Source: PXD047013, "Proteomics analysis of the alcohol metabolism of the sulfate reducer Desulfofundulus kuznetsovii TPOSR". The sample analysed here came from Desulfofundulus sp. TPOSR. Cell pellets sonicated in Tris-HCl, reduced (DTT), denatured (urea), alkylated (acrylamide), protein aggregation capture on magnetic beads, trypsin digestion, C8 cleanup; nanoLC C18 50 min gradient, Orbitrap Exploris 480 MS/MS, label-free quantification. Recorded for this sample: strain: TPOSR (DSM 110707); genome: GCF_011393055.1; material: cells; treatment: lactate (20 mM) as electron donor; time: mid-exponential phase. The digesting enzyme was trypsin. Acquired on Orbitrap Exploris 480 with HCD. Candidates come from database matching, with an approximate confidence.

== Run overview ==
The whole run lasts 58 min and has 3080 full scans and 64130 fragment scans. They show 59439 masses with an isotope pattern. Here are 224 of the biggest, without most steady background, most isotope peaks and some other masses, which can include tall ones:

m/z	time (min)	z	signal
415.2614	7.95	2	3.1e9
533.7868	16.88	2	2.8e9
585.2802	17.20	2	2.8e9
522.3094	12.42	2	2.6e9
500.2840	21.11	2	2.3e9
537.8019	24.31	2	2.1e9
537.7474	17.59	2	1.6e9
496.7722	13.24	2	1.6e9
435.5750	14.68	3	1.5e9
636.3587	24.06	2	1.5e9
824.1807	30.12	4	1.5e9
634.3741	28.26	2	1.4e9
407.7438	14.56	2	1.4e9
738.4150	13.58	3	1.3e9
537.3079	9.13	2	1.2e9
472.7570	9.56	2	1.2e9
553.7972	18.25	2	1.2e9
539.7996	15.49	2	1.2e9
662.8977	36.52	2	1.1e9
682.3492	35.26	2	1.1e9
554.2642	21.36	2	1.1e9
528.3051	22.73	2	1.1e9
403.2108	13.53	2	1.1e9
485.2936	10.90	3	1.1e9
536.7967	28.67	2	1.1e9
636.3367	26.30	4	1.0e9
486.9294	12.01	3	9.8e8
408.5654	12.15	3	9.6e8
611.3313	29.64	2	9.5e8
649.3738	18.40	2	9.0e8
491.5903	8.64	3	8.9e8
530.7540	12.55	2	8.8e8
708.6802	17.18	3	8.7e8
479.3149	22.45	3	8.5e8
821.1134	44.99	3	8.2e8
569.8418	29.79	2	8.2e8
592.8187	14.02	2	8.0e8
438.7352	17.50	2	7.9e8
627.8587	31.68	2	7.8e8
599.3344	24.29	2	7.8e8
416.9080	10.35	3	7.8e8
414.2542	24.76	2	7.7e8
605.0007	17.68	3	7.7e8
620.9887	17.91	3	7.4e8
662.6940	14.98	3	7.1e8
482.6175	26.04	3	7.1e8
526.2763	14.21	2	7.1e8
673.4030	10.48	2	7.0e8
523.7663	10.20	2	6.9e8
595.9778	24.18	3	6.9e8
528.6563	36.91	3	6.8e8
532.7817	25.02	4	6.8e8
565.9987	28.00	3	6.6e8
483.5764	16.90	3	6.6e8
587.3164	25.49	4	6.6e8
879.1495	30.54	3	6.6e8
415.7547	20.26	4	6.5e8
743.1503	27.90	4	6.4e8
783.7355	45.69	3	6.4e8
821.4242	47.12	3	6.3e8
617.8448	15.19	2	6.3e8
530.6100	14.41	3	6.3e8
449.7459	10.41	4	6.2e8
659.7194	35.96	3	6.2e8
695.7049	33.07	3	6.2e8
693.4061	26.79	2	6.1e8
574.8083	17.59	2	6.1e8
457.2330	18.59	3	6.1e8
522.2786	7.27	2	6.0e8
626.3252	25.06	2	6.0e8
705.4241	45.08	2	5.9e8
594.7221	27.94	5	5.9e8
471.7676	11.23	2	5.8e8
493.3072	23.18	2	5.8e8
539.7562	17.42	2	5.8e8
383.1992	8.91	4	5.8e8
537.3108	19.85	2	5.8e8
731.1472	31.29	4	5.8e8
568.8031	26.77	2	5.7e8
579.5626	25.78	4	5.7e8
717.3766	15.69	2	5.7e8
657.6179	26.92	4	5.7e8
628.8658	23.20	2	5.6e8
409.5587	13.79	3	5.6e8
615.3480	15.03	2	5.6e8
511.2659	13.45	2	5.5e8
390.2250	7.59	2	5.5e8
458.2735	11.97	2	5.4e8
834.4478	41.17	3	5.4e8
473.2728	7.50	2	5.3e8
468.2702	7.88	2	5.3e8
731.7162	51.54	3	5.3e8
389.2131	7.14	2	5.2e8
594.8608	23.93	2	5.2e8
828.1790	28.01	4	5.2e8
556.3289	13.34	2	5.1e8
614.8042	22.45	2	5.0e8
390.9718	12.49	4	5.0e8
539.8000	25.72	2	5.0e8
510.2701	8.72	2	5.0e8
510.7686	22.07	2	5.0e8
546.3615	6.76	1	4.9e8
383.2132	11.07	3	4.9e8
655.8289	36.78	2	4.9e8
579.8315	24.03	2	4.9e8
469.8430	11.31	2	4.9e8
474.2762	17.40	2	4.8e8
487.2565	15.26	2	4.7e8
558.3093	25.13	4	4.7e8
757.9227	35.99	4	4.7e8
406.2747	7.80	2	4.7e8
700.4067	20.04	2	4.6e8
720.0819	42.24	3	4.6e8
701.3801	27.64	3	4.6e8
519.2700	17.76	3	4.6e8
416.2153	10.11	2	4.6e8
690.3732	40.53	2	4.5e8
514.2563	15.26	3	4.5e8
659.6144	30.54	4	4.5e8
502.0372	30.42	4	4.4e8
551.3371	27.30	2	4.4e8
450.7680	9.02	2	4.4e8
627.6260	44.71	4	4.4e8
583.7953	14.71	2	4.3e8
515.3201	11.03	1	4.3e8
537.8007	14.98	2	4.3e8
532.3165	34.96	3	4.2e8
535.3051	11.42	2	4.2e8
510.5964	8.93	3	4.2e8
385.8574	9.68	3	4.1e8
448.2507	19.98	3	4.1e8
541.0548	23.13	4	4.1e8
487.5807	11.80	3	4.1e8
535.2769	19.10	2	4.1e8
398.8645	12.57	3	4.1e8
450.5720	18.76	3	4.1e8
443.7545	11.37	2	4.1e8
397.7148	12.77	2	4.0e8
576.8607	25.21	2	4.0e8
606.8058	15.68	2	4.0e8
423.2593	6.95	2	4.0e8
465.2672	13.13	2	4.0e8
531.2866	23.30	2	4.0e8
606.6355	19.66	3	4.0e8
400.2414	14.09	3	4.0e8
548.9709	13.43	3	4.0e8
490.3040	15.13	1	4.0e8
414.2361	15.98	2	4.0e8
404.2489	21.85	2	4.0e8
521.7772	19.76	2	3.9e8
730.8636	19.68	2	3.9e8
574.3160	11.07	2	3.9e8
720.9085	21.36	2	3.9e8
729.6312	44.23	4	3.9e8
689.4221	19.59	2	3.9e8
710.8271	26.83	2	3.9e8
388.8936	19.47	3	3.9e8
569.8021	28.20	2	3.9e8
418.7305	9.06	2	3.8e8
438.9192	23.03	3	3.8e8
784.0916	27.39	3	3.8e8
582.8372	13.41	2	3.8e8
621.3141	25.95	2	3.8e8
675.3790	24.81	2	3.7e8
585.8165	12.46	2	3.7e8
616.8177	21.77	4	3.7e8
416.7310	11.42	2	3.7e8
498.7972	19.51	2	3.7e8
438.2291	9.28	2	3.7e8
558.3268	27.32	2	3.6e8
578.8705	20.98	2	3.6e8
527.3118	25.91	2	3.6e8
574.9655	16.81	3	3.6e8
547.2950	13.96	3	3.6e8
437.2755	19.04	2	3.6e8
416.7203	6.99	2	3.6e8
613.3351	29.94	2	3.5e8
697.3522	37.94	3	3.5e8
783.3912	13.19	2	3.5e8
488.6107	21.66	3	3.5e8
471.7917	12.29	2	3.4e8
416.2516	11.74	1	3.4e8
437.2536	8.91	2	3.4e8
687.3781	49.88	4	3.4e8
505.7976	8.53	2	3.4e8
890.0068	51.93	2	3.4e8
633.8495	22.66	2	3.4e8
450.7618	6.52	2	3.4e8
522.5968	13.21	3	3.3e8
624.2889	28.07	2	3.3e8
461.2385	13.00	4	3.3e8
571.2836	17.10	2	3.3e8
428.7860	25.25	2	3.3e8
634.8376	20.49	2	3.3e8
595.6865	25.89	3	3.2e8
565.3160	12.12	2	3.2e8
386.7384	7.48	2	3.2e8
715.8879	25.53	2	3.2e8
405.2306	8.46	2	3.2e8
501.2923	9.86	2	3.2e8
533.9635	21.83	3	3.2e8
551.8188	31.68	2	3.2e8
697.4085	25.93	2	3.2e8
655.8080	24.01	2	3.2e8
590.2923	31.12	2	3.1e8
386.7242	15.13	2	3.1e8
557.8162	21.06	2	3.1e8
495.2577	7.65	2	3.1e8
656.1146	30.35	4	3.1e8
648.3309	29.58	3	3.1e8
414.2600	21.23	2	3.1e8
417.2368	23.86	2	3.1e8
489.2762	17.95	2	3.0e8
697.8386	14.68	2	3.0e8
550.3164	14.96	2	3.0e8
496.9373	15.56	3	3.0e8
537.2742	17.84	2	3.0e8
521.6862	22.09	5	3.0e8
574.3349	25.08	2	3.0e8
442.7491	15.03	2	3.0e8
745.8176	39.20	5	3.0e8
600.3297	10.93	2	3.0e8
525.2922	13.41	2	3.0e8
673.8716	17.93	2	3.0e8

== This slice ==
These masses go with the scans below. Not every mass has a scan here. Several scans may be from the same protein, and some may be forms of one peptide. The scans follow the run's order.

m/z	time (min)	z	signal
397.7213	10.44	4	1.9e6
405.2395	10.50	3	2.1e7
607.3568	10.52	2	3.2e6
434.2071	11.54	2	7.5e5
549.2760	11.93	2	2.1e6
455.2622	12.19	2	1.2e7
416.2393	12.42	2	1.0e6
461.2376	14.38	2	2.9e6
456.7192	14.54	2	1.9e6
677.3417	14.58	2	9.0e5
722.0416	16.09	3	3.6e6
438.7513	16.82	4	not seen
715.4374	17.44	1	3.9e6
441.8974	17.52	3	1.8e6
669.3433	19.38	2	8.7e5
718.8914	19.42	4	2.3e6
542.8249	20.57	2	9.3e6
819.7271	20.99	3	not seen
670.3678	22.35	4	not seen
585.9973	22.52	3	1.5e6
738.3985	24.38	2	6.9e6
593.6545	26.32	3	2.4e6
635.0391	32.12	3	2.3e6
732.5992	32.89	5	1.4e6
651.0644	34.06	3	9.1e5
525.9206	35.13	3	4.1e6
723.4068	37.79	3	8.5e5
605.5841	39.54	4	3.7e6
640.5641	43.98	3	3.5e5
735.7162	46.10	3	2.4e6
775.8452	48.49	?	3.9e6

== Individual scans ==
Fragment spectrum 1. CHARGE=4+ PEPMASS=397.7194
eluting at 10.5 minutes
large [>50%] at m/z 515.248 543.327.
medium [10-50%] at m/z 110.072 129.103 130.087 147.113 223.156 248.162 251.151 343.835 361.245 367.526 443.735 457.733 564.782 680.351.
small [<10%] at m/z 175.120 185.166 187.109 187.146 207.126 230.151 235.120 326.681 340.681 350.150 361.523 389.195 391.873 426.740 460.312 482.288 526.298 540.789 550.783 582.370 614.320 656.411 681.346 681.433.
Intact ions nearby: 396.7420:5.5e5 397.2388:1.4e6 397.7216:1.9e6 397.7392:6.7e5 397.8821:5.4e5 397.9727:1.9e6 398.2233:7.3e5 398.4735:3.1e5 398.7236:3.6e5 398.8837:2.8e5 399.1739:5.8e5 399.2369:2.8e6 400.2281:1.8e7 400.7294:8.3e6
Candidates, best first:
  GLRESHPHDVVITK | strong
From: Inosine-5'-monophosphate dehydrogenase (guaB, A0A1M6CIL3, Desulfofundulus thermosubterraneus)
Peak assignments: 147.113 [y1], 248.162 [y2], 361.245 [y3], 460.312 [y4], 680.351 [b6], 340.681 [b6++], 457.733 [b8++], 515.248 [b9++], 343.835 [b9+++], 564.782 [b10++], 614.320 [b11++], 129.103 [y1-H2O], 130.087 [y1-NH3], 230.151 [y2-H2O], 207.126 [int. HP-CO], 235.120 [int. HP], 350.150 [int. PHD], 110.072 [H immonium]

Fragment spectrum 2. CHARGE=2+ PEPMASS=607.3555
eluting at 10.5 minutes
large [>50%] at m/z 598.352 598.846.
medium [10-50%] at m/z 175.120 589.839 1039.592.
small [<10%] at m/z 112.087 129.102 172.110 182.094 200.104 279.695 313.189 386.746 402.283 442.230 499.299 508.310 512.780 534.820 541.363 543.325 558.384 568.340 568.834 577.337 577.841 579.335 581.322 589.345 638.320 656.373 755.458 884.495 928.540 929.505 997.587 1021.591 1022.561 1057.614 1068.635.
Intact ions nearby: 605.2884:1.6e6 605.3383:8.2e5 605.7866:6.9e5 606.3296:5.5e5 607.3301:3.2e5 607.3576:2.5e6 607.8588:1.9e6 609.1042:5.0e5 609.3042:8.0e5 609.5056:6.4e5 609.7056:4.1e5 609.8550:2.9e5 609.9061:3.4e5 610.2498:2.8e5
Candidates, best first:
  QALEVDRVKR | very strong
From: Inosine-5'-monophosphate dehydrogenase (guaB, A0A1M6CIL3, Desulfofundulus thermosubterraneus)
Peak assignments: 175.120 [y1], 402.283 [y3], 558.384 [y4], 386.746 [y6++], 543.325 [y9++], 200.104 [b2], 313.189 [b3], 442.230 [b4], 1039.592 [b9], 541.363 [y4-NH3], 755.458 [y6-NH3], 884.495 [y7-NH3], 997.587 [y8-NH3], 499.299 [y8-NH3++], 534.820 [y9-NH3++], 182.094 [b2-H2O], 638.320 [b6-H2O], 1021.591 [b9-H2O], 1022.561 [b9-NH3], 172.110 [a2], 598.352 [precursor-H2O++], 598.846 [precursor-NH3++], 112.087 [R-NH3 immonium]

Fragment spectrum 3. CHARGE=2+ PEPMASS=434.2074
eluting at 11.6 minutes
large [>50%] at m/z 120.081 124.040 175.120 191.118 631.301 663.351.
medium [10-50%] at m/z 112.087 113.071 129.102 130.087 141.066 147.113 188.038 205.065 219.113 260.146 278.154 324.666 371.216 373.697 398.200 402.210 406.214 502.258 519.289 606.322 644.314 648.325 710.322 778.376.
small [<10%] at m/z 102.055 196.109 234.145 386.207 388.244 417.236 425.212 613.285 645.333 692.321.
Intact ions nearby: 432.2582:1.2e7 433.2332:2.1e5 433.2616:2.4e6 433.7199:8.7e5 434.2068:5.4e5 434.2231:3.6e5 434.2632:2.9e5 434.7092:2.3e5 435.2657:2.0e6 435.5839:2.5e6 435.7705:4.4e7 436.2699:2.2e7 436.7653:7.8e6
Candidates, best first:
  GM(+15.99)GSLGAMK | very strong
From: Inosine-5'-monophosphate dehydrogenase (guaB, A0A1M6CIL3, Desulfofundulus thermosubterraneus)
Peak assignments: 147.113 [y1], 278.154 [y2], 406.214 [y4], 663.351 [y7], 205.065 [b2], 129.102 [y1-H2O], 130.087 [y1-NH3], 260.146 [y2-H2O], 141.066 [b2-CH4SO], 402.210 [precursor-CH4SO++]

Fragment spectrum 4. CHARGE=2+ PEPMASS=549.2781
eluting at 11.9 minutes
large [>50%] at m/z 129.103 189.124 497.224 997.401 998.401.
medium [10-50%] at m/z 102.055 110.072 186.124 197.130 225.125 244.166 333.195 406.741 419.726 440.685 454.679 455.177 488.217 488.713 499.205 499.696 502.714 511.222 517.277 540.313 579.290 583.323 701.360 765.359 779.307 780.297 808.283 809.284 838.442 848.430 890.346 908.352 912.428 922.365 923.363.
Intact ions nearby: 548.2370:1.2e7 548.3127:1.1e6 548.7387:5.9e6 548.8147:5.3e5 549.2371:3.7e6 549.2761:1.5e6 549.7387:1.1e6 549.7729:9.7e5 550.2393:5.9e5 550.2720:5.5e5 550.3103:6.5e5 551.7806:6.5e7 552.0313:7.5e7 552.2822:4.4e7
Candidates, best first:
  GKFGEGSIM(+15.99)R | strong
From: Protein RecA (recA, A0A1M6KZH3, Desulfofundulus thermosubterraneus)
Peak assignments: 579.290 [y5], 765.359 [y7], 912.428 [y8], 186.124 [b2], 333.195 [b3], 701.360 [y7-CH4SO], 848.430 [y8-CH4SO], 517.277 [precursor-CH4SO++], 102.055 [E immonium]

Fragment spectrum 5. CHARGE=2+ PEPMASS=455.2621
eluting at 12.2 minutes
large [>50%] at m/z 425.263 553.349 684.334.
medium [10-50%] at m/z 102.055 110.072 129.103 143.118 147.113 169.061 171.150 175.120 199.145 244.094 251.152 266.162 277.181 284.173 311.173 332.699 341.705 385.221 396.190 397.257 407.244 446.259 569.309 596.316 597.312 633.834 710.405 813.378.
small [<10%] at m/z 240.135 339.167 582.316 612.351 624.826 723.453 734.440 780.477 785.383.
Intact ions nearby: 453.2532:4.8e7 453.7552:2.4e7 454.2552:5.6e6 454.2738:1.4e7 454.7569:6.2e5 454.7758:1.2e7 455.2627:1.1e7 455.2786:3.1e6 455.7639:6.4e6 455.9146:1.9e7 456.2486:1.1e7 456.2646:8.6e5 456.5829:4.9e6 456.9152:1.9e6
Candidates, best first:
  EGGIGVIHK | very strong
From: Inosine-5'-monophosphate dehydrogenase (guaB, A0A1M6CIL3, Desulfofundulus thermosubterraneus)
Peak assignments: 147.113 [y1], 284.173 [y2], 397.257 [y3], 553.349 [y5], 277.181 [y5++], 723.453 [y7], 780.477 [y8], 244.094 [b3], 129.103 [y1-H2O], 266.162 [y2-H2O], 169.061 [b2-H2O], 339.167 [b4-H2O], 396.190 [b5-H2O], 102.055 [a1], 446.259 [precursor-H2O++], 407.244 [int. GVIH], 110.072 [H immonium]

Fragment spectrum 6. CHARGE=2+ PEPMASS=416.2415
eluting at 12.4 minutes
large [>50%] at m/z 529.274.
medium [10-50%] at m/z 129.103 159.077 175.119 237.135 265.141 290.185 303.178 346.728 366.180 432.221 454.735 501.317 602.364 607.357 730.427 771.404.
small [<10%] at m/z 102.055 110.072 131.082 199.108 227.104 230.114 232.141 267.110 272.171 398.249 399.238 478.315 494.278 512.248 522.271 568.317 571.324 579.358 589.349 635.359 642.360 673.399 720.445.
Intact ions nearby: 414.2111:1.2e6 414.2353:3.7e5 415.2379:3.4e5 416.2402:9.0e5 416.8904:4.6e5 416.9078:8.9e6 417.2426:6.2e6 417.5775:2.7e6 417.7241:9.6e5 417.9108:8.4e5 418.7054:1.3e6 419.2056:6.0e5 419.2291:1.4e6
Candidates, best first:
  TGATGLVGR | very strong
From: NADH dehydrogenase (SAMN02745219_00192, A0A1M6ALH5, Desulfofundulus thermosubterraneus)
Peak assignments: 175.119 [y1], 232.141 [y2], 501.317 [y5], 602.364 [y6], 673.399 [y7], 730.427 [y8], 159.077 [b2], 230.114 [b3], 131.082 [a2]

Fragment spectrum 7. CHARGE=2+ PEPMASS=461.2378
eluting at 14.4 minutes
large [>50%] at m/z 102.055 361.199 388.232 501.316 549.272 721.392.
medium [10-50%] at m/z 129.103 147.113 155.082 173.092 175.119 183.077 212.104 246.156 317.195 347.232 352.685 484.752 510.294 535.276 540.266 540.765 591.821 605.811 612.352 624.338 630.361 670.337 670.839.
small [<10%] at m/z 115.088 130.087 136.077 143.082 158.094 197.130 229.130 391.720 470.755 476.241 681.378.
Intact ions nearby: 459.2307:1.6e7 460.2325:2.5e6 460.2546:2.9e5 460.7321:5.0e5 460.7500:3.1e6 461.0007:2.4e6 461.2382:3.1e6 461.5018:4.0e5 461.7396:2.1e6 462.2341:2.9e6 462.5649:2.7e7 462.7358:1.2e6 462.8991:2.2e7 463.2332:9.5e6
Candidates, best first:
  EAPNYSLK | very strong
From: Inosine-5'-monophosphate dehydrogenase (guaB, A0A1M6CIL3, Desulfofundulus thermosubterraneus)
Peak assignments: 147.113 [y1], 347.232 [y3], 510.294 [y4], 624.338 [y5], 721.392 [y6], 361.199 [y6++], 129.103 [y1-H2O], 130.087 [y1-NH3], 352.685 [y6-NH3++], 183.077 [b2-H2O], 102.055 [a1], 173.092 [a2], 136.077 [Y immonium]

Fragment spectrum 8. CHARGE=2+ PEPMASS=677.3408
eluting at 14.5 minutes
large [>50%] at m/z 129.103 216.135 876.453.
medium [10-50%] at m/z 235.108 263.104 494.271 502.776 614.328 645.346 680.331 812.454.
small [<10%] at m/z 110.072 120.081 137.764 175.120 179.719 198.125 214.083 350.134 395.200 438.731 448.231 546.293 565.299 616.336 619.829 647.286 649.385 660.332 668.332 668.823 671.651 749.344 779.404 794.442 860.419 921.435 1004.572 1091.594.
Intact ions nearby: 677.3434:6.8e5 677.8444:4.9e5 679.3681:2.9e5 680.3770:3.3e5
Candidates, best first:
  DFSKPVGEVM(+15.99)TK | very strong
From: Inosine-5'-monophosphate dehydrogenase (guaB, A0A1M6CIL3, Desulfofundulus thermosubterraneus)
Peak assignments: 395.200 [y3], 494.271 [y4], 680.331 [y6], 779.404 [y7], 876.453 [y8], 438.731 [y8++], 502.776 [y9++], 546.293 [y10++], 619.829 [y11++], 263.104 [b2], 350.134 [b3], 860.419 [b8], 129.103 [y1-H2O], 616.336 [y6-CH4SO], 812.454 [y8-CH4SO], 235.108 [a2], 645.346 [precursor-CH4SO++], 668.332 [precursor-H2O++], 668.823 [precursor-NH3++], 198.125 [int. SK-H2O], 216.135 [int. SK], 120.081 [F immonium]

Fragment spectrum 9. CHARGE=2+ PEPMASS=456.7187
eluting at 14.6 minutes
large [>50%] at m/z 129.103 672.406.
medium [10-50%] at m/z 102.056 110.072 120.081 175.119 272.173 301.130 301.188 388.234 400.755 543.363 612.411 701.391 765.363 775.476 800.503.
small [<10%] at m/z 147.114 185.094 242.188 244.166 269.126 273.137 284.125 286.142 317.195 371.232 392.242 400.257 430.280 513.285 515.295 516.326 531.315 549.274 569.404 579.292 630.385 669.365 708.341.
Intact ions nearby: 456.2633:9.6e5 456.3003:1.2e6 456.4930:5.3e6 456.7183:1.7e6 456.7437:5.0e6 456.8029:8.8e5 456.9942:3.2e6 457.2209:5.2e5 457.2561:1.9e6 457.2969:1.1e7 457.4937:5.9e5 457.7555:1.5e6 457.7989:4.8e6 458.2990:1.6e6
Candidates, best first:
  FGEGSIM(+15.99)R | strong
From: Protein RecA (recA, A0A1M6KZH3, Desulfofundulus thermosubterraneus)
Peak assignments: 175.119 [y1], 579.292 [y5], 708.341 [y6], 765.363 [y7], 515.295 [y5-CH4SO], 102.056 [E immonium], 120.081 [F immonium]

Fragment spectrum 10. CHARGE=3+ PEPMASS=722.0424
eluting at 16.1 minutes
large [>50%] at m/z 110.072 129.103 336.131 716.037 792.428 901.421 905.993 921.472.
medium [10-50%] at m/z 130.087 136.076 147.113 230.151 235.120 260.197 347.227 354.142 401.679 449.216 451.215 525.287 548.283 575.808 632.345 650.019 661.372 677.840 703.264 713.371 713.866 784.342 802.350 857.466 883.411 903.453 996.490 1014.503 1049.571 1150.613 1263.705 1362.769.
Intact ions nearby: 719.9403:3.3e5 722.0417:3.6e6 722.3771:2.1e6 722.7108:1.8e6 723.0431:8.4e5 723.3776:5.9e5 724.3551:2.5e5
Candidates, best first:
  ESHPHDVVITKEAPNYSLK | very strong
From: Inosine-5'-monophosphate dehydrogenase (guaB, A0A1M6CIL3, Desulfofundulus thermosubterraneus)
Peak assignments: 147.113 [y1], 260.197 [y2], 347.227 [y3], 792.428 [y7], 921.472 [y8], 1049.571 [y9], 525.287 [y9++], 1150.613 [y10], 575.808 [y10++], 1263.705 [y11], 1362.769 [y12], 857.466 [y15++], 905.993 [y16++], 650.019 [y17+++], 354.142 [b3], 802.350 [b7], 401.679 [b7++], 901.421 [b8], 451.215 [b8++], 1014.503 [b9], 129.103 [y1-H2O], 130.087 [y1-NH3], 903.453 [y8-H2O], 336.131 [b3-H2O], 784.342 [b7-H2O], 883.411 [b8-H2O], 996.490 [b9-H2O], 677.840 [b12-H2O++], 713.371 [b13-H2O++], 716.037 [precursor-H2O+++], 230.151 [int. TK], 235.120 [int. HP], 449.216 [int. PHDV], 548.283 [int. PHDVV], 661.372 [int. PHDVVI], 110.072 [H immonium], 136.076 [Y immonium]

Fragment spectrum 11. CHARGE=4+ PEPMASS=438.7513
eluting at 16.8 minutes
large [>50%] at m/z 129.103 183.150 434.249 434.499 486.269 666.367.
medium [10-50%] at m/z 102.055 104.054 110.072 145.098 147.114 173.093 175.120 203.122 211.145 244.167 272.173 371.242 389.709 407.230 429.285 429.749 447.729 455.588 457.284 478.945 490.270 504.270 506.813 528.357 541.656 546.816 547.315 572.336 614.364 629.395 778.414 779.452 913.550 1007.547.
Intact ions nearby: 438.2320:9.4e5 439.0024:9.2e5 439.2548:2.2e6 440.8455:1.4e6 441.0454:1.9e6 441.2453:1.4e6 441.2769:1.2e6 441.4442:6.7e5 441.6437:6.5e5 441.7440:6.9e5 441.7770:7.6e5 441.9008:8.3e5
Candidates, best first:
  EGGKERPASLLKDVPR | strong
From: Tetrapyrrole methylase family protein / MazG family protein (SAMN02745219_01012, A0A1M6DV47, Desulfofundulus thermosubterraneus)
Peak assignments: 175.120 [y1], 272.173 [y2], 371.242 [y3], 486.269 [y4], 614.364 [y5], 541.656 [y15+++], 447.729 [b9-H2O++], 504.270 [b10-H2O++], 102.055 [a1], 434.249 [precursor-H2O++++], 434.499 [precursor-NH3++++]

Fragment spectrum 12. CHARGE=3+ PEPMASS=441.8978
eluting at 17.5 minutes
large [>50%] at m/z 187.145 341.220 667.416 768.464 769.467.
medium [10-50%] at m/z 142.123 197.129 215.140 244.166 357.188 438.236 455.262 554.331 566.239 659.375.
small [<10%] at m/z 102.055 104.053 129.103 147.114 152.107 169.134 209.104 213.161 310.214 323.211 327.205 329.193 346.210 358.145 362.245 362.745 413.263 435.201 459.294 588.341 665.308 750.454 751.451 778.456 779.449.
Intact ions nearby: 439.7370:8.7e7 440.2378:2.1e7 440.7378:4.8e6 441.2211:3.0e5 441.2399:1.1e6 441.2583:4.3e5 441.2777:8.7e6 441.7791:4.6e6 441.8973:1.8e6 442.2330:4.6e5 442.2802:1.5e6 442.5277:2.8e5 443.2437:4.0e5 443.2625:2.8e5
Candidates, best first:
  AHPEMVAELAQK | strong
From: Protein RecA (recA, A0A1M6KZH3, Desulfofundulus thermosubterraneus)
Peak assignments: 147.114 [y1], 346.210 [y3], 459.294 [y4], 588.341 [y5], 659.375 [y6], 209.104 [b2], 435.201 [b4], 566.239 [b5], 665.308 [b6], 129.103 [y1-H2O], 102.055 [E immonium], 104.053 [M immonium]
Looks chimeric with: ITLVNPPK (2+, m/z 441.28): 215.140 [b2], 244.166 [y2], 341.220 [y3], 455.262 [y4], 554.331 [y5], 667.416 [y6], 768.464 [y7]

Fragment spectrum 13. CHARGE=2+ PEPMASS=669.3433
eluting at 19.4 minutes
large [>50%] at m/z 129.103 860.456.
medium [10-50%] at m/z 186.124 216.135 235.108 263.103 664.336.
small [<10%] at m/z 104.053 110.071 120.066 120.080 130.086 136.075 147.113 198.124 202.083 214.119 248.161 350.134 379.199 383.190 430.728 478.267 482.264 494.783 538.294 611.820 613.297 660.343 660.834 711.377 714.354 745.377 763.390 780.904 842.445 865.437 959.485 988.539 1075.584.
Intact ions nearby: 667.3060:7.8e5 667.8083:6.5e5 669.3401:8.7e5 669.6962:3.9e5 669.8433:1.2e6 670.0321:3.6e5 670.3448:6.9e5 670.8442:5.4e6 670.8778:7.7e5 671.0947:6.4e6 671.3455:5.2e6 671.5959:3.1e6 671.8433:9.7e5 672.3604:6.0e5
Against scan 8, the neutral mass is about 15.99 Da lighter. Recurring here: that scan's b2 and b3. Shifted by that mass, divided by the ion's charge: scan 8's y3 to 379.199, y4 to 478.267, y6 to 664.336, y8 to 860.456, y8++ to 430.728.
Candidates, best first:
  DFSKPVGEVMTK | very strong
From: Inosine-5'-monophosphate dehydrogenase (guaB, A0A1M6CIL3, Desulfofundulus thermosubterraneus)
Peak assignments: 147.113 [y1], 248.161 [y2], 379.199 [y3], 478.267 [y4], 664.336 [y6], 763.390 [y7], 860.456 [y8], 430.728 [y8++], 988.539 [y9], 494.783 [y9++], 1075.584 [y10], 538.294 [y10++], 611.820 [y11++], 263.103 [b2], 350.134 [b3], 959.485 [b9], 129.103 [y1-H2O], 130.086 [y1-NH3], 745.377 [y7-H2O], 842.445 [y8-H2O], 714.354 [b7-NH3], 235.108 [a2], 660.343 [precursor-H2O++], 660.834 [precursor-NH3++], 198.124 [int. SK-H2O], 216.135 [int. SK], 383.190 [int. PVGE], 482.264 [int. PVGEV], 104.053 [M immonium], 120.080 [F immonium]

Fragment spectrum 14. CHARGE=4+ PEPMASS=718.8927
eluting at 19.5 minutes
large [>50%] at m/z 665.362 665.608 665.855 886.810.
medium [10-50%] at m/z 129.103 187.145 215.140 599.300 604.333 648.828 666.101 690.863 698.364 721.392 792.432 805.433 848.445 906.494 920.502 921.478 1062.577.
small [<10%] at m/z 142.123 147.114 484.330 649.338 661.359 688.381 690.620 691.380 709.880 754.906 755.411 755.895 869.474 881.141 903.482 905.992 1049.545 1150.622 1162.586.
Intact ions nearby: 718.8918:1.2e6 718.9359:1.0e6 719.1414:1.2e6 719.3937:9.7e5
Compared with scan 10, the neutral mass is about 708.44 Da heavier. Recurring here: that scan's y1, y7, y8, y10 and y16++. Moved by the same mass, divided by the ion's charge: scan 10's b3 to 1062.577 (b10 here), b7++ to 755.895 (b14++ here), b8++ to 805.433 (b15++ here).
Candidates, best first:
  ITPAGLRESHPHDVVITKEAPNYSLK | strong
From: Inosine-5'-monophosphate dehydrogenase (guaB, A0A1M6CIL3, Desulfofundulus thermosubterraneus)
Peak assignments: 147.114 [y1], 721.392 [y6], 792.432 [y7], 921.478 [y8], 1150.622 [y10], 905.992 [y16++], 604.333 [y16+++], 886.810 [y24+++], 665.362 [y24++++], 920.502 [y25+++], 690.620 [y25++++], 215.140 [b2], 1062.577 [b10], 755.895 [b14++], 805.433 [b15++], 129.103 [y1-H2O], 903.482 [b17-H2O++], 187.145 [a2], 665.608 [y24++++ 13C], 665.855 [y24++++ 13C2], 666.101 [y24++++ 13C3], 906.494 [y16++ 13C]

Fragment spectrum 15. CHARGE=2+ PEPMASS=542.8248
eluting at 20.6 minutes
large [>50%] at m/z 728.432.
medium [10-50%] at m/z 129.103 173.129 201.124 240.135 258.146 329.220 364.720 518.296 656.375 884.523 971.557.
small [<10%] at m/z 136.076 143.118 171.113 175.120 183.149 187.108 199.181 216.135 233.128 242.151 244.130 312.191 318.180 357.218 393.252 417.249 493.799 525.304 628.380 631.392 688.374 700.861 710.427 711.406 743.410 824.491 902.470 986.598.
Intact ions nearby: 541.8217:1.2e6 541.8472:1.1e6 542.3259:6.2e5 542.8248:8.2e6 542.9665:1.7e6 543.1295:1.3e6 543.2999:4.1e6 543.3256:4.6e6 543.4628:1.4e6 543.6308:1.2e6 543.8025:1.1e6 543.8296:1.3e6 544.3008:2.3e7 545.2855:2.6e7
Candidates, best first:
  ISGVPITVNGK | very strong
From: Inosine-5'-monophosphate dehydrogenase (guaB, A0A1M6CIL3, Desulfofundulus thermosubterraneus)
Peak assignments: 318.180 [y3], 417.249 [y4], 518.296 [y5], 728.432 [y7], 364.720 [y7++], 884.523 [y9], 971.557 [y10], 201.124 [b2], 258.146 [b3], 357.218 [b4], 129.103 [y1-H2O], 187.108 [y2-NH3], 710.427 [y7-H2O], 711.406 [y7-NH3], 240.135 [b3-H2O], 173.129 [a2], 329.220 [a4], 244.130 [int. SGV], 312.191 [int. PIT], 525.304 [int. PITVN]

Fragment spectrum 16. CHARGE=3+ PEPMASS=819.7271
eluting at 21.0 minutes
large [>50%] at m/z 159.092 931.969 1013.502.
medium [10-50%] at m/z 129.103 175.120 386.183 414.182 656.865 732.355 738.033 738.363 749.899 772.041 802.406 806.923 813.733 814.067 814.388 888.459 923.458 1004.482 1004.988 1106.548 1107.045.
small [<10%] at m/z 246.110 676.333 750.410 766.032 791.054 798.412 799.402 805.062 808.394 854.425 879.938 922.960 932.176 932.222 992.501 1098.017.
Candidates, best first:
  SGTWYSYNGEQLGQGRENVRR | strong
From: Protein RecA (recA, A0A1M6KZH3, Desulfofundulus thermosubterraneus)
Peak assignments: 175.120 [y1], 656.865 [y11++], 749.899 [y13++], 806.923 [y14++], 888.459 [y15++], 931.969 [y16++], 1013.502 [y17++], 1106.548 [y18++], 738.033 [y18+++], 246.110 [b3], 798.412 [y14-NH3++], 879.938 [y15-NH3++], 922.960 [y16-H2O++], 923.458 [y16-NH3++], 1004.988 [y17-NH3++], 1098.017 [y18-NH3++], 414.182 [b4-H2O], 813.733 [precursor-H2O+++], 814.067 [precursor-NH3+++], 159.092 [W immonium], 738.363 [y18+++ 13C], 1107.045 [y18++ 13C]

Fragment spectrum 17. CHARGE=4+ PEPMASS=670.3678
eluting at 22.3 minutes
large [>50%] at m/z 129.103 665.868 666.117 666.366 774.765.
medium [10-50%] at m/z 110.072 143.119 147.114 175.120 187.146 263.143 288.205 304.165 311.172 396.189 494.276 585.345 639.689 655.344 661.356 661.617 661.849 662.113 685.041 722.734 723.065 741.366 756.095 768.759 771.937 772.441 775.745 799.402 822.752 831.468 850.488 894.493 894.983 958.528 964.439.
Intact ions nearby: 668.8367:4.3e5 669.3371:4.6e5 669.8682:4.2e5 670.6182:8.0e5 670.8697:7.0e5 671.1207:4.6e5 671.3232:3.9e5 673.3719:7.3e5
Candidates, best first:
  EGGIGVIHKNMSIERQALEVDRVK | strong
From: Inosine-5'-monophosphate dehydrogenase (guaB, A0A1M6CIL3, Desulfofundulus thermosubterraneus)
Peak assignments: 147.114 [y1], 771.937 [y13++], 958.528 [y16++], 685.041 [y17+++], 722.734 [y18+++], 774.765 [y20+++], 831.468 [y22+++], 129.103 [y1-H2O], 396.189 [b5-H2O], 494.276 [b10-H2O++], 665.868 [precursor-H2O++++], 666.117 [precursor-NH3++++], 110.072 [H immonium], 666.366 [precursor-NH3++++ 13C], 723.065 [y18+++ 13C], 772.441 [y13++ 13C]

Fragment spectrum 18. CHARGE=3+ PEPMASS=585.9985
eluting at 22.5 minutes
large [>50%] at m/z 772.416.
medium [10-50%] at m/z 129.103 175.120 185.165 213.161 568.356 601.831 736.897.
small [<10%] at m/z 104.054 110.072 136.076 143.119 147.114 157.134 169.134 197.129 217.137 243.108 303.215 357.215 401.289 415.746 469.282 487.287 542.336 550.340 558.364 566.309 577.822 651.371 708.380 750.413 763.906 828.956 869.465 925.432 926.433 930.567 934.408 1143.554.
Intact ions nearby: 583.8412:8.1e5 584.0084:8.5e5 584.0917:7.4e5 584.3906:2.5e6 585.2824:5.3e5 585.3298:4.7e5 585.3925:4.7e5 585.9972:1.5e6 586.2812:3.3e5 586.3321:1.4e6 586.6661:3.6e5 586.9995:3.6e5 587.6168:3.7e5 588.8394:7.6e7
Candidates, best first:
  VIAGNVATAEGTRDLIR | very strong
From: Inosine-5'-monophosphate dehydrogenase (guaB, A0A1M6CIL3, Desulfofundulus thermosubterraneus)
Peak assignments: 175.120 [y1], 401.289 [y3], 415.746 [y7++], 566.309 [y10++], 601.831 [y11++], 651.371 [y12++], 708.380 [y13++], 736.897 [y14++], 772.416 [y15++], 828.956 [y16++], 213.161 [b2], 763.906 [y15-NH3++], 185.165 [a2], 243.108 [int. AGN]

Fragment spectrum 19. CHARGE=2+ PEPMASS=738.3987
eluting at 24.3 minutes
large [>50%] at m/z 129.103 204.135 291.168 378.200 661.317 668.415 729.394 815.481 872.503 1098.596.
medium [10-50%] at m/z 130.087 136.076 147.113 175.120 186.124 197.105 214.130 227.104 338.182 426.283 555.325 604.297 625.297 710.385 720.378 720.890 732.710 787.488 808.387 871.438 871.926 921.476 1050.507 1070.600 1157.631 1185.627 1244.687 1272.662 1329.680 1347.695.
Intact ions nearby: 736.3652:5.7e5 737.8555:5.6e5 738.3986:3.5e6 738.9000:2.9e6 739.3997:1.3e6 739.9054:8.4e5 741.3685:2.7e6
Candidates, best first:
  GRIVELFGPESSGK | very strong
From: Protein RecA (recA, A0A1M6KZH3, Desulfofundulus thermosubterraneus)
Peak assignments: 147.113 [y1], 204.135 [y2], 291.168 [y3], 378.200 [y4], 604.297 [y6], 661.317 [y7], 808.387 [y8], 921.476 [y9], 1050.507 [y10], 214.130 [b2], 426.283 [b4], 555.325 [b5], 668.415 [b6], 815.481 [b7], 872.503 [b8], 1098.596 [b10], 1185.627 [b11], 1272.662 [b12], 1329.680 [b13], 129.103 [y1-H2O], 130.087 [y1-NH3], 186.124 [y2-H2O], 197.105 [b2-NH3], 787.488 [a7], 1070.600 [a10], 1157.631 [a11], 729.394 [precursor-H2O++], 227.104 [int. PE]

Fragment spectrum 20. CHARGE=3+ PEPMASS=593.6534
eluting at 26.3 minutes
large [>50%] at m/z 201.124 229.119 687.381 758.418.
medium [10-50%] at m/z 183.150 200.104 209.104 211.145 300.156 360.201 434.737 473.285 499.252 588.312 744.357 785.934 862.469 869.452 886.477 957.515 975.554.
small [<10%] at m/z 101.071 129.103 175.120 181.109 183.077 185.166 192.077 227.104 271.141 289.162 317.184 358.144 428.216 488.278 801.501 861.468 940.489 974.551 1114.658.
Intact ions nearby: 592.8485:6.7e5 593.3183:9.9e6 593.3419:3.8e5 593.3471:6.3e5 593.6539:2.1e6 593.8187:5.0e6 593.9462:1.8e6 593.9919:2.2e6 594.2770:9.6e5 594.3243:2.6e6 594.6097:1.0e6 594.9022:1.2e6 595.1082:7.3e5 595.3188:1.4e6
Candidates, best first:
  AHPEMVAELAQKVVEK | weak
From: Protein RecA (recA, A0A1M6KZH3, Desulfofundulus thermosubterraneus), if the peptide is right
Peak assignments: 1114.658 [y10], 785.934 [y14++], 209.104 [b2], 129.103 [y1-H2O], 181.109 [a2], 101.071 [Q immonium]
Looks chimeric with: DIAQAVDLANR (2+, m/z 593.32): 175.120 [y1], 229.119 [b2], 289.162 [y2], 300.156 [b3], 360.201 [y3], 428.216 [b4], 473.285 [y4], 499.252 [b5], 588.312 [y5], 687.381 [y6], 758.418 [y7], 886.477 [y8], 957.515 [y9]

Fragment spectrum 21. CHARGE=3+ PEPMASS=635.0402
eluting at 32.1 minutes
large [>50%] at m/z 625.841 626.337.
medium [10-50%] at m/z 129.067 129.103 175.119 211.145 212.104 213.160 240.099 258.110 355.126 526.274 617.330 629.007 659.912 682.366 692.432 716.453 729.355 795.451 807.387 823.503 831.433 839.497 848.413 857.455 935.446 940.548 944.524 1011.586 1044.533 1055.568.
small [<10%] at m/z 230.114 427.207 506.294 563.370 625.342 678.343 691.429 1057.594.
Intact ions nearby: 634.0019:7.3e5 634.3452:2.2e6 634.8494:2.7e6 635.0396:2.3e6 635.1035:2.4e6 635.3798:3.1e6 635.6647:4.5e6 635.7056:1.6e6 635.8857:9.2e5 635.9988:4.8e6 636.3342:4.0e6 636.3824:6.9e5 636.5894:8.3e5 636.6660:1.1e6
Candidates, best first:
  EQDVLNLALKYELVKK | weak
From: Protein RecA (recA, A0A1M6KZH3, Desulfofundulus thermosubterraneus), if the peptide is right
Peak assignments: 659.912 [y11++], 716.453 [y12++], 823.503 [y14++], 258.110 [b2], 129.103 [y1-H2O], 240.099 [b2-H2O], 355.126 [b3-H2O], 230.114 [a2]

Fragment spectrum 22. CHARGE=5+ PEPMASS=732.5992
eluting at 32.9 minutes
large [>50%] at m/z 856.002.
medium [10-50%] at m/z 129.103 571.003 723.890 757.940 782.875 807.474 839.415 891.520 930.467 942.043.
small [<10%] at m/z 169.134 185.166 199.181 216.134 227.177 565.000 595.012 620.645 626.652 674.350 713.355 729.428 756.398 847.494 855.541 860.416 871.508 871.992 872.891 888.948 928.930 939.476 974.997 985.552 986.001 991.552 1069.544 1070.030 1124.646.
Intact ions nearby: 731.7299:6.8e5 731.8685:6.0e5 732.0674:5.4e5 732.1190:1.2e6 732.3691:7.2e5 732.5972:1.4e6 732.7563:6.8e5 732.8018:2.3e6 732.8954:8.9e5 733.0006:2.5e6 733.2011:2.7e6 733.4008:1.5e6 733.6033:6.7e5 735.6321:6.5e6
Candidates, best first:
  DFSKPVGEVM(+15.99)TKDNLVTAPVGTTLEQAKEILRR | strong
From: Inosine-5'-monophosphate dehydrogenase (guaB, A0A1M6CIL3, Desulfofundulus thermosubterraneus)
Peak assignments: 729.428 [y12++], 757.940 [y13++], 807.474 [y14++], 856.002 [y15++], 571.003 [y15+++], 891.520 [y16++], 942.043 [y17++], 674.350 [b6], 860.416 [b8], 782.875 [b14++], 839.415 [b15++], 888.948 [b16++], 939.476 [b17++], 626.652 [b17+++], 974.997 [b18++], 847.494 [y15-NH3++], 930.467 [b17-H2O++], 199.181 [int. IL-CO], 216.134 [int. SK], 227.177 [int. IL]

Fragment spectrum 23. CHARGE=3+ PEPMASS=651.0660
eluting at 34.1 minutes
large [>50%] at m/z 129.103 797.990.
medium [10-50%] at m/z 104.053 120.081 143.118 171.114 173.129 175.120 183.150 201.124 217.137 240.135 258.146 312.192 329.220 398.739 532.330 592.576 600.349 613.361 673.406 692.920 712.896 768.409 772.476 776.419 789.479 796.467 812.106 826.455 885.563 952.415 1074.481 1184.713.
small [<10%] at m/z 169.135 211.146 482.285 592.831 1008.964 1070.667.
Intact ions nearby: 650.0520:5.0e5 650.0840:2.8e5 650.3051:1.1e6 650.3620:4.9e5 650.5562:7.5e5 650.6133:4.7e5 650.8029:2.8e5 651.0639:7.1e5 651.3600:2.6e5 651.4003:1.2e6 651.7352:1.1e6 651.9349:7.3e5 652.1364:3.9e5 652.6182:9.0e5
Against scan 15, this peptide measures about 866.54 Da heavier. Shared peaks include that scan's b2 and b3. Shifted by that mass, divided by the ion's charge: that scan's y3 to 1184.713 (y11 here), y7++ to 797.990 (y15++ here).
Candidates, best first:
  ISGVPITVNGKLVGILTNR | very strong
From: Inosine-5'-monophosphate dehydrogenase (guaB, A0A1M6CIL3, Desulfofundulus thermosubterraneus)
Peak assignments: 175.120 [y1], 673.406 [y6], 772.476 [y7], 885.563 [y8], 1070.667 [y10], 1184.713 [y11], 692.920 [y13++], 797.990 [y15++], 201.124 [b2], 258.146 [b3], 789.479 [y15-NH3++], 240.135 [b3-H2O], 173.129 [a2], 143.118 [int. GI-CO], 171.114 [int. GI], 183.150 [int. PI-CO], 211.146 [int. PI], 312.192 [int. PIT]

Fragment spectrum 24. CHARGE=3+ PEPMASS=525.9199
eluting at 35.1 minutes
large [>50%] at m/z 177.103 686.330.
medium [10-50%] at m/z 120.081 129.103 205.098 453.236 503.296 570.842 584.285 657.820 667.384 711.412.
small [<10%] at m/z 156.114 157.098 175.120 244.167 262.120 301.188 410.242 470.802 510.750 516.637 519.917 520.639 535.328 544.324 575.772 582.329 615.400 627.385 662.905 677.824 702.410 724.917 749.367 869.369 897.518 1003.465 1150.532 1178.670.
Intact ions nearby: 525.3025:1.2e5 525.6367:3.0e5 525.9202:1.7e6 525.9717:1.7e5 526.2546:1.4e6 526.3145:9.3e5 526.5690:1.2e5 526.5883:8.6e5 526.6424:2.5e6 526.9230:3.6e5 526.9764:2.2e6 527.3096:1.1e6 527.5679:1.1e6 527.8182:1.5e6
Candidates, best first:
  GFGFFDRMDQSLR | very strong
From: NADH dehydrogenase (SAMN02745219_00192, A0A1M6ALH5, Desulfofundulus thermosubterraneus)
Peak assignments: 175.120 [y1], 503.296 [y4], 749.367 [y6], 453.236 [y7++], 510.750 [y8++], 584.285 [y9++], 657.820 [y10++], 686.330 [y11++], 205.098 [b2], 262.120 [b3], 1003.465 [y8-NH3], 1150.532 [y9-NH3], 575.772 [y9-NH3++], 177.103 [a2], 519.917 [precursor-H2O+++], 120.081 [F immonium]

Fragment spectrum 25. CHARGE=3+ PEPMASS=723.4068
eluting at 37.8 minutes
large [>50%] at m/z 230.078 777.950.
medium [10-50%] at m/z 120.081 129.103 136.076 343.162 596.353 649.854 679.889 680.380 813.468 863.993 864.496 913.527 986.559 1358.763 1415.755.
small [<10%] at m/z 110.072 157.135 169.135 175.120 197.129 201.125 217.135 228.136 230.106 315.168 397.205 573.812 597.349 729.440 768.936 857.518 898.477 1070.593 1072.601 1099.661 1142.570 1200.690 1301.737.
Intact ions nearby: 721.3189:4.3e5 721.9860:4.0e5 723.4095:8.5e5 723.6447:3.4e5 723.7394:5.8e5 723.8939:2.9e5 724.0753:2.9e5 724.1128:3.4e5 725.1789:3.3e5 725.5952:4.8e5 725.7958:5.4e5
Candidates, best first:
  DNLVTAPVGTTLEQAKEILR | very strong
From: Inosine-5'-monophosphate dehydrogenase (guaB, A0A1M6CIL3, Desulfofundulus thermosubterraneus)
Peak assignments: 175.120 [y1], 857.518 [y7], 986.559 [y8], 1099.661 [y9], 1200.690 [y10], 1301.737 [y11], 1358.763 [y12], 679.889 [y12++], 777.950 [y14++], 813.468 [y15++], 863.993 [y16++], 913.527 [y17++], 230.078 [b2], 343.162 [b3], 768.936 [y14-H2O++], 315.168 [a3], 169.135 [int. PV-CO], 197.129 [int. PV], 201.125 [int. VT], 228.136 [int. NL], 864.496 [y16++ 13C]

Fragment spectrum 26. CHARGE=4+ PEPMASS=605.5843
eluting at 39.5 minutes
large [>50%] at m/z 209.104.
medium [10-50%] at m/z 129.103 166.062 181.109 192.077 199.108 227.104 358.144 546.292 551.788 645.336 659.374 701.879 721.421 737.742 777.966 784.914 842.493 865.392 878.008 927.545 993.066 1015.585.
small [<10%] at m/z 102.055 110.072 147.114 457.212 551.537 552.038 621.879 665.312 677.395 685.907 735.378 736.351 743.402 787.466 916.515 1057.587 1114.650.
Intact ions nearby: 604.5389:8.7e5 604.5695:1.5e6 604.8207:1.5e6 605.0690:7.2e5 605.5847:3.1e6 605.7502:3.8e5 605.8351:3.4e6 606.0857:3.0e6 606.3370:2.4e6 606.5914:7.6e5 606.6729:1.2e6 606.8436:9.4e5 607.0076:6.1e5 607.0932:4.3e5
Relative to scan 12, the neutral mass is about 1095.64 Da heavier. Recurring here: that scan's b2, b6 and y1.
Candidates, best first:
  AHPEMVAELAQKVVEKIGAEAAK | very strong
From: Protein RecA (recA, A0A1M6KZH3, Desulfofundulus thermosubterraneus)
Peak assignments: 147.114 [y1], 546.292 [y6], 659.374 [y7], 787.466 [y8], 916.515 [y9], 1015.585 [y10], 1114.650 [y11], 621.879 [y12++], 685.907 [y13++], 721.421 [y14++], 777.966 [y15++], 842.493 [y16++], 878.008 [y17++], 927.545 [y18++], 993.066 [y19++], 1057.587 [y20++], 737.742 [y21+++], 209.104 [b2], 665.312 [b6], 736.351 [b7], 865.392 [b8], 129.103 [y1-H2O], 677.395 [y13-NH3++], 743.402 [b14-H2O++], 181.109 [a2], 199.108 [int. PE-CO], 227.104 [int. PE], 358.144 [int. PEM], 457.212 [int. PEMV], 102.055 [E immonium], 110.072 [H immonium]

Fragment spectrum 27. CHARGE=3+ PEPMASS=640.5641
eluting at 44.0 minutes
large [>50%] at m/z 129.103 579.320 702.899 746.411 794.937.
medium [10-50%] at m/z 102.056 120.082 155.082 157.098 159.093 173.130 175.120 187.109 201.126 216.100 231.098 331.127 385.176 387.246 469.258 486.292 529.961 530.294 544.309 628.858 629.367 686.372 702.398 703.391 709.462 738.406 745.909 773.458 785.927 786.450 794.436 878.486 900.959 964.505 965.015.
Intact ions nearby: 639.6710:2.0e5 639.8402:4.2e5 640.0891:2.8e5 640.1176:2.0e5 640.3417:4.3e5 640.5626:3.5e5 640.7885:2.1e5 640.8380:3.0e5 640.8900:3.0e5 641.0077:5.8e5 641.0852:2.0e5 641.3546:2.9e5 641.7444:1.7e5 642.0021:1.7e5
Candidates, best first: no peptide assigned

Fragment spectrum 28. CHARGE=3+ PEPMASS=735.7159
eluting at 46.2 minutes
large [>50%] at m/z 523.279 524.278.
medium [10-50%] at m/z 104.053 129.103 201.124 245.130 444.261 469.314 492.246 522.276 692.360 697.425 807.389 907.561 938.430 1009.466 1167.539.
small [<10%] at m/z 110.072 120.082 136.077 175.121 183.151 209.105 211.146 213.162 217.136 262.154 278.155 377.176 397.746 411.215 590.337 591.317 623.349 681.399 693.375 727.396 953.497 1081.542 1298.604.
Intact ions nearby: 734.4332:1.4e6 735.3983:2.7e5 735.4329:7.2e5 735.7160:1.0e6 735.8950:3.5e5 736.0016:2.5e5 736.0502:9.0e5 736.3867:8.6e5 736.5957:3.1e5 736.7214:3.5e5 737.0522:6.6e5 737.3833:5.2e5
Candidates, best first:
  DIKLNIPLMSAAMDTVTESR | very strong
From: Inosine-5'-monophosphate dehydrogenase (guaB, A0A1M6CIL3, Desulfofundulus thermosubterraneus)
Peak assignments: 175.121 [y1], 262.154 [y2], 492.246 [y4], 591.317 [y5], 692.360 [y6], 807.389 [y7], 938.430 [y8], 1009.466 [y9], 1167.539 [y11], 1298.604 [y12], 697.425 [b6], 397.746 [b7++], 907.561 [b8], 245.130 [y2-NH3], 590.337 [b11-NH3++], 201.124 [a2], 469.314 [int. IKLN], 104.053 [M immonium]

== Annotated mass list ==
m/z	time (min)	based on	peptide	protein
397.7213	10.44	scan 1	GLRESHPHDVVITK	guaB
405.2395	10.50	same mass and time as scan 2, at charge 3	QALEVDRVKR	guaB
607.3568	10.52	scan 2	QALEVDRVKR	guaB
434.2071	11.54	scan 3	GM(+15.99)GSLGAMK	guaB
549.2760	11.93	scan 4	GKFGEGSIM(+15.99)R	recA
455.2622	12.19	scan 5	EGGIGVIHK	guaB
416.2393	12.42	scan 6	TGATGLVGR	NADH dehydrogenase (A0A1M6ALH5)
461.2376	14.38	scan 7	EAPNYSLK	guaB
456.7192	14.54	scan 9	FGEGSIM(+15.99)R	recA
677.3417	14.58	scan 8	DFSKPVGEVM(+15.99)TK	guaB
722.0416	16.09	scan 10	ESHPHDVVITKEAPNYSLK	guaB
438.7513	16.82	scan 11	EGGKERPASLLKDVPR	Tetrapyrrole methylase family protein / MazG family protein (A0A1M6DV47)
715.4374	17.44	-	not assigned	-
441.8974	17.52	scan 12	AHPEMVAELAQK	recA
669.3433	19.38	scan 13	DFSKPVGEVMTK	guaB
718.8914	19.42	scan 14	ITPAGLRESHPHDVVITKEAPNYSLK	guaB
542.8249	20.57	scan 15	ISGVPITVNGK	guaB
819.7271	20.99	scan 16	SGTWYSYNGEQLGQGRENVRR	recA
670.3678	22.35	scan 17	EGGIGVIHKNMSIERQALEVDRVK	guaB
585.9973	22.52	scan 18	VIAGNVATAEGTRDLIR	guaB
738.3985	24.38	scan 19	GRIVELFGPESSGK	recA
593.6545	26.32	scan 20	AHPEMVAELAQKVVEK (uncertain)	recA, if the peptide is right
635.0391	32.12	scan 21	EQDVLNLALKYELVKK (uncertain)	recA, if the peptide is right
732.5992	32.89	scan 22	DFSKPVGEVM(+15.99)TKDNLVTAPVGTTLEQAKEILRR	guaB
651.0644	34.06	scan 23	ISGVPITVNGKLVGILTNR	guaB
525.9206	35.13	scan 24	GFGFFDRMDQSLR	NADH dehydrogenase (A0A1M6ALH5)
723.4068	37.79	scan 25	DNLVTAPVGTTLEQAKEILR	guaB
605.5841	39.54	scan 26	AHPEMVAELAQKVVEKIGAEAAK	recA
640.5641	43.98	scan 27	not assigned	-
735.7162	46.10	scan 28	DIKLNIPLMSAAMDTVTESR	guaB
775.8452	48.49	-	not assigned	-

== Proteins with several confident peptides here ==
- Scans 1, 2, 3, 5, 7, 8, 10, 13, 14, 15, 17, 18, 22, 23, 25 and 28: 15 peptides of Inosine-5'-monophosphate dehydrogenase (guaB, A0A1M6CIL3, Desulfofundulus thermosubterraneus). These scans cover residues 40-59, 67-91, 121-139, 146-178, 274-290, 388-396 and 461-486 of its 486 residues.
- Scans 4, 9, 12, 16, 19 and 26: 6 peptides of Protein RecA (recA, A0A1M6KZH3, Desulfofundulus thermosubterraneus). These scans cover residues 25-34, 65-78, 296-316 and 320-342 of its 364 residues. Scans 20 and 21 may belong here too.
- Scans 6 and 24: 2 peptides of NADH dehydrogenase (SAMN02745219_00192, A0A1M6ALH5, Desulfofundulus thermosubterraneus). These scans cover residues 5-13 and 151-163 of its 294 residues.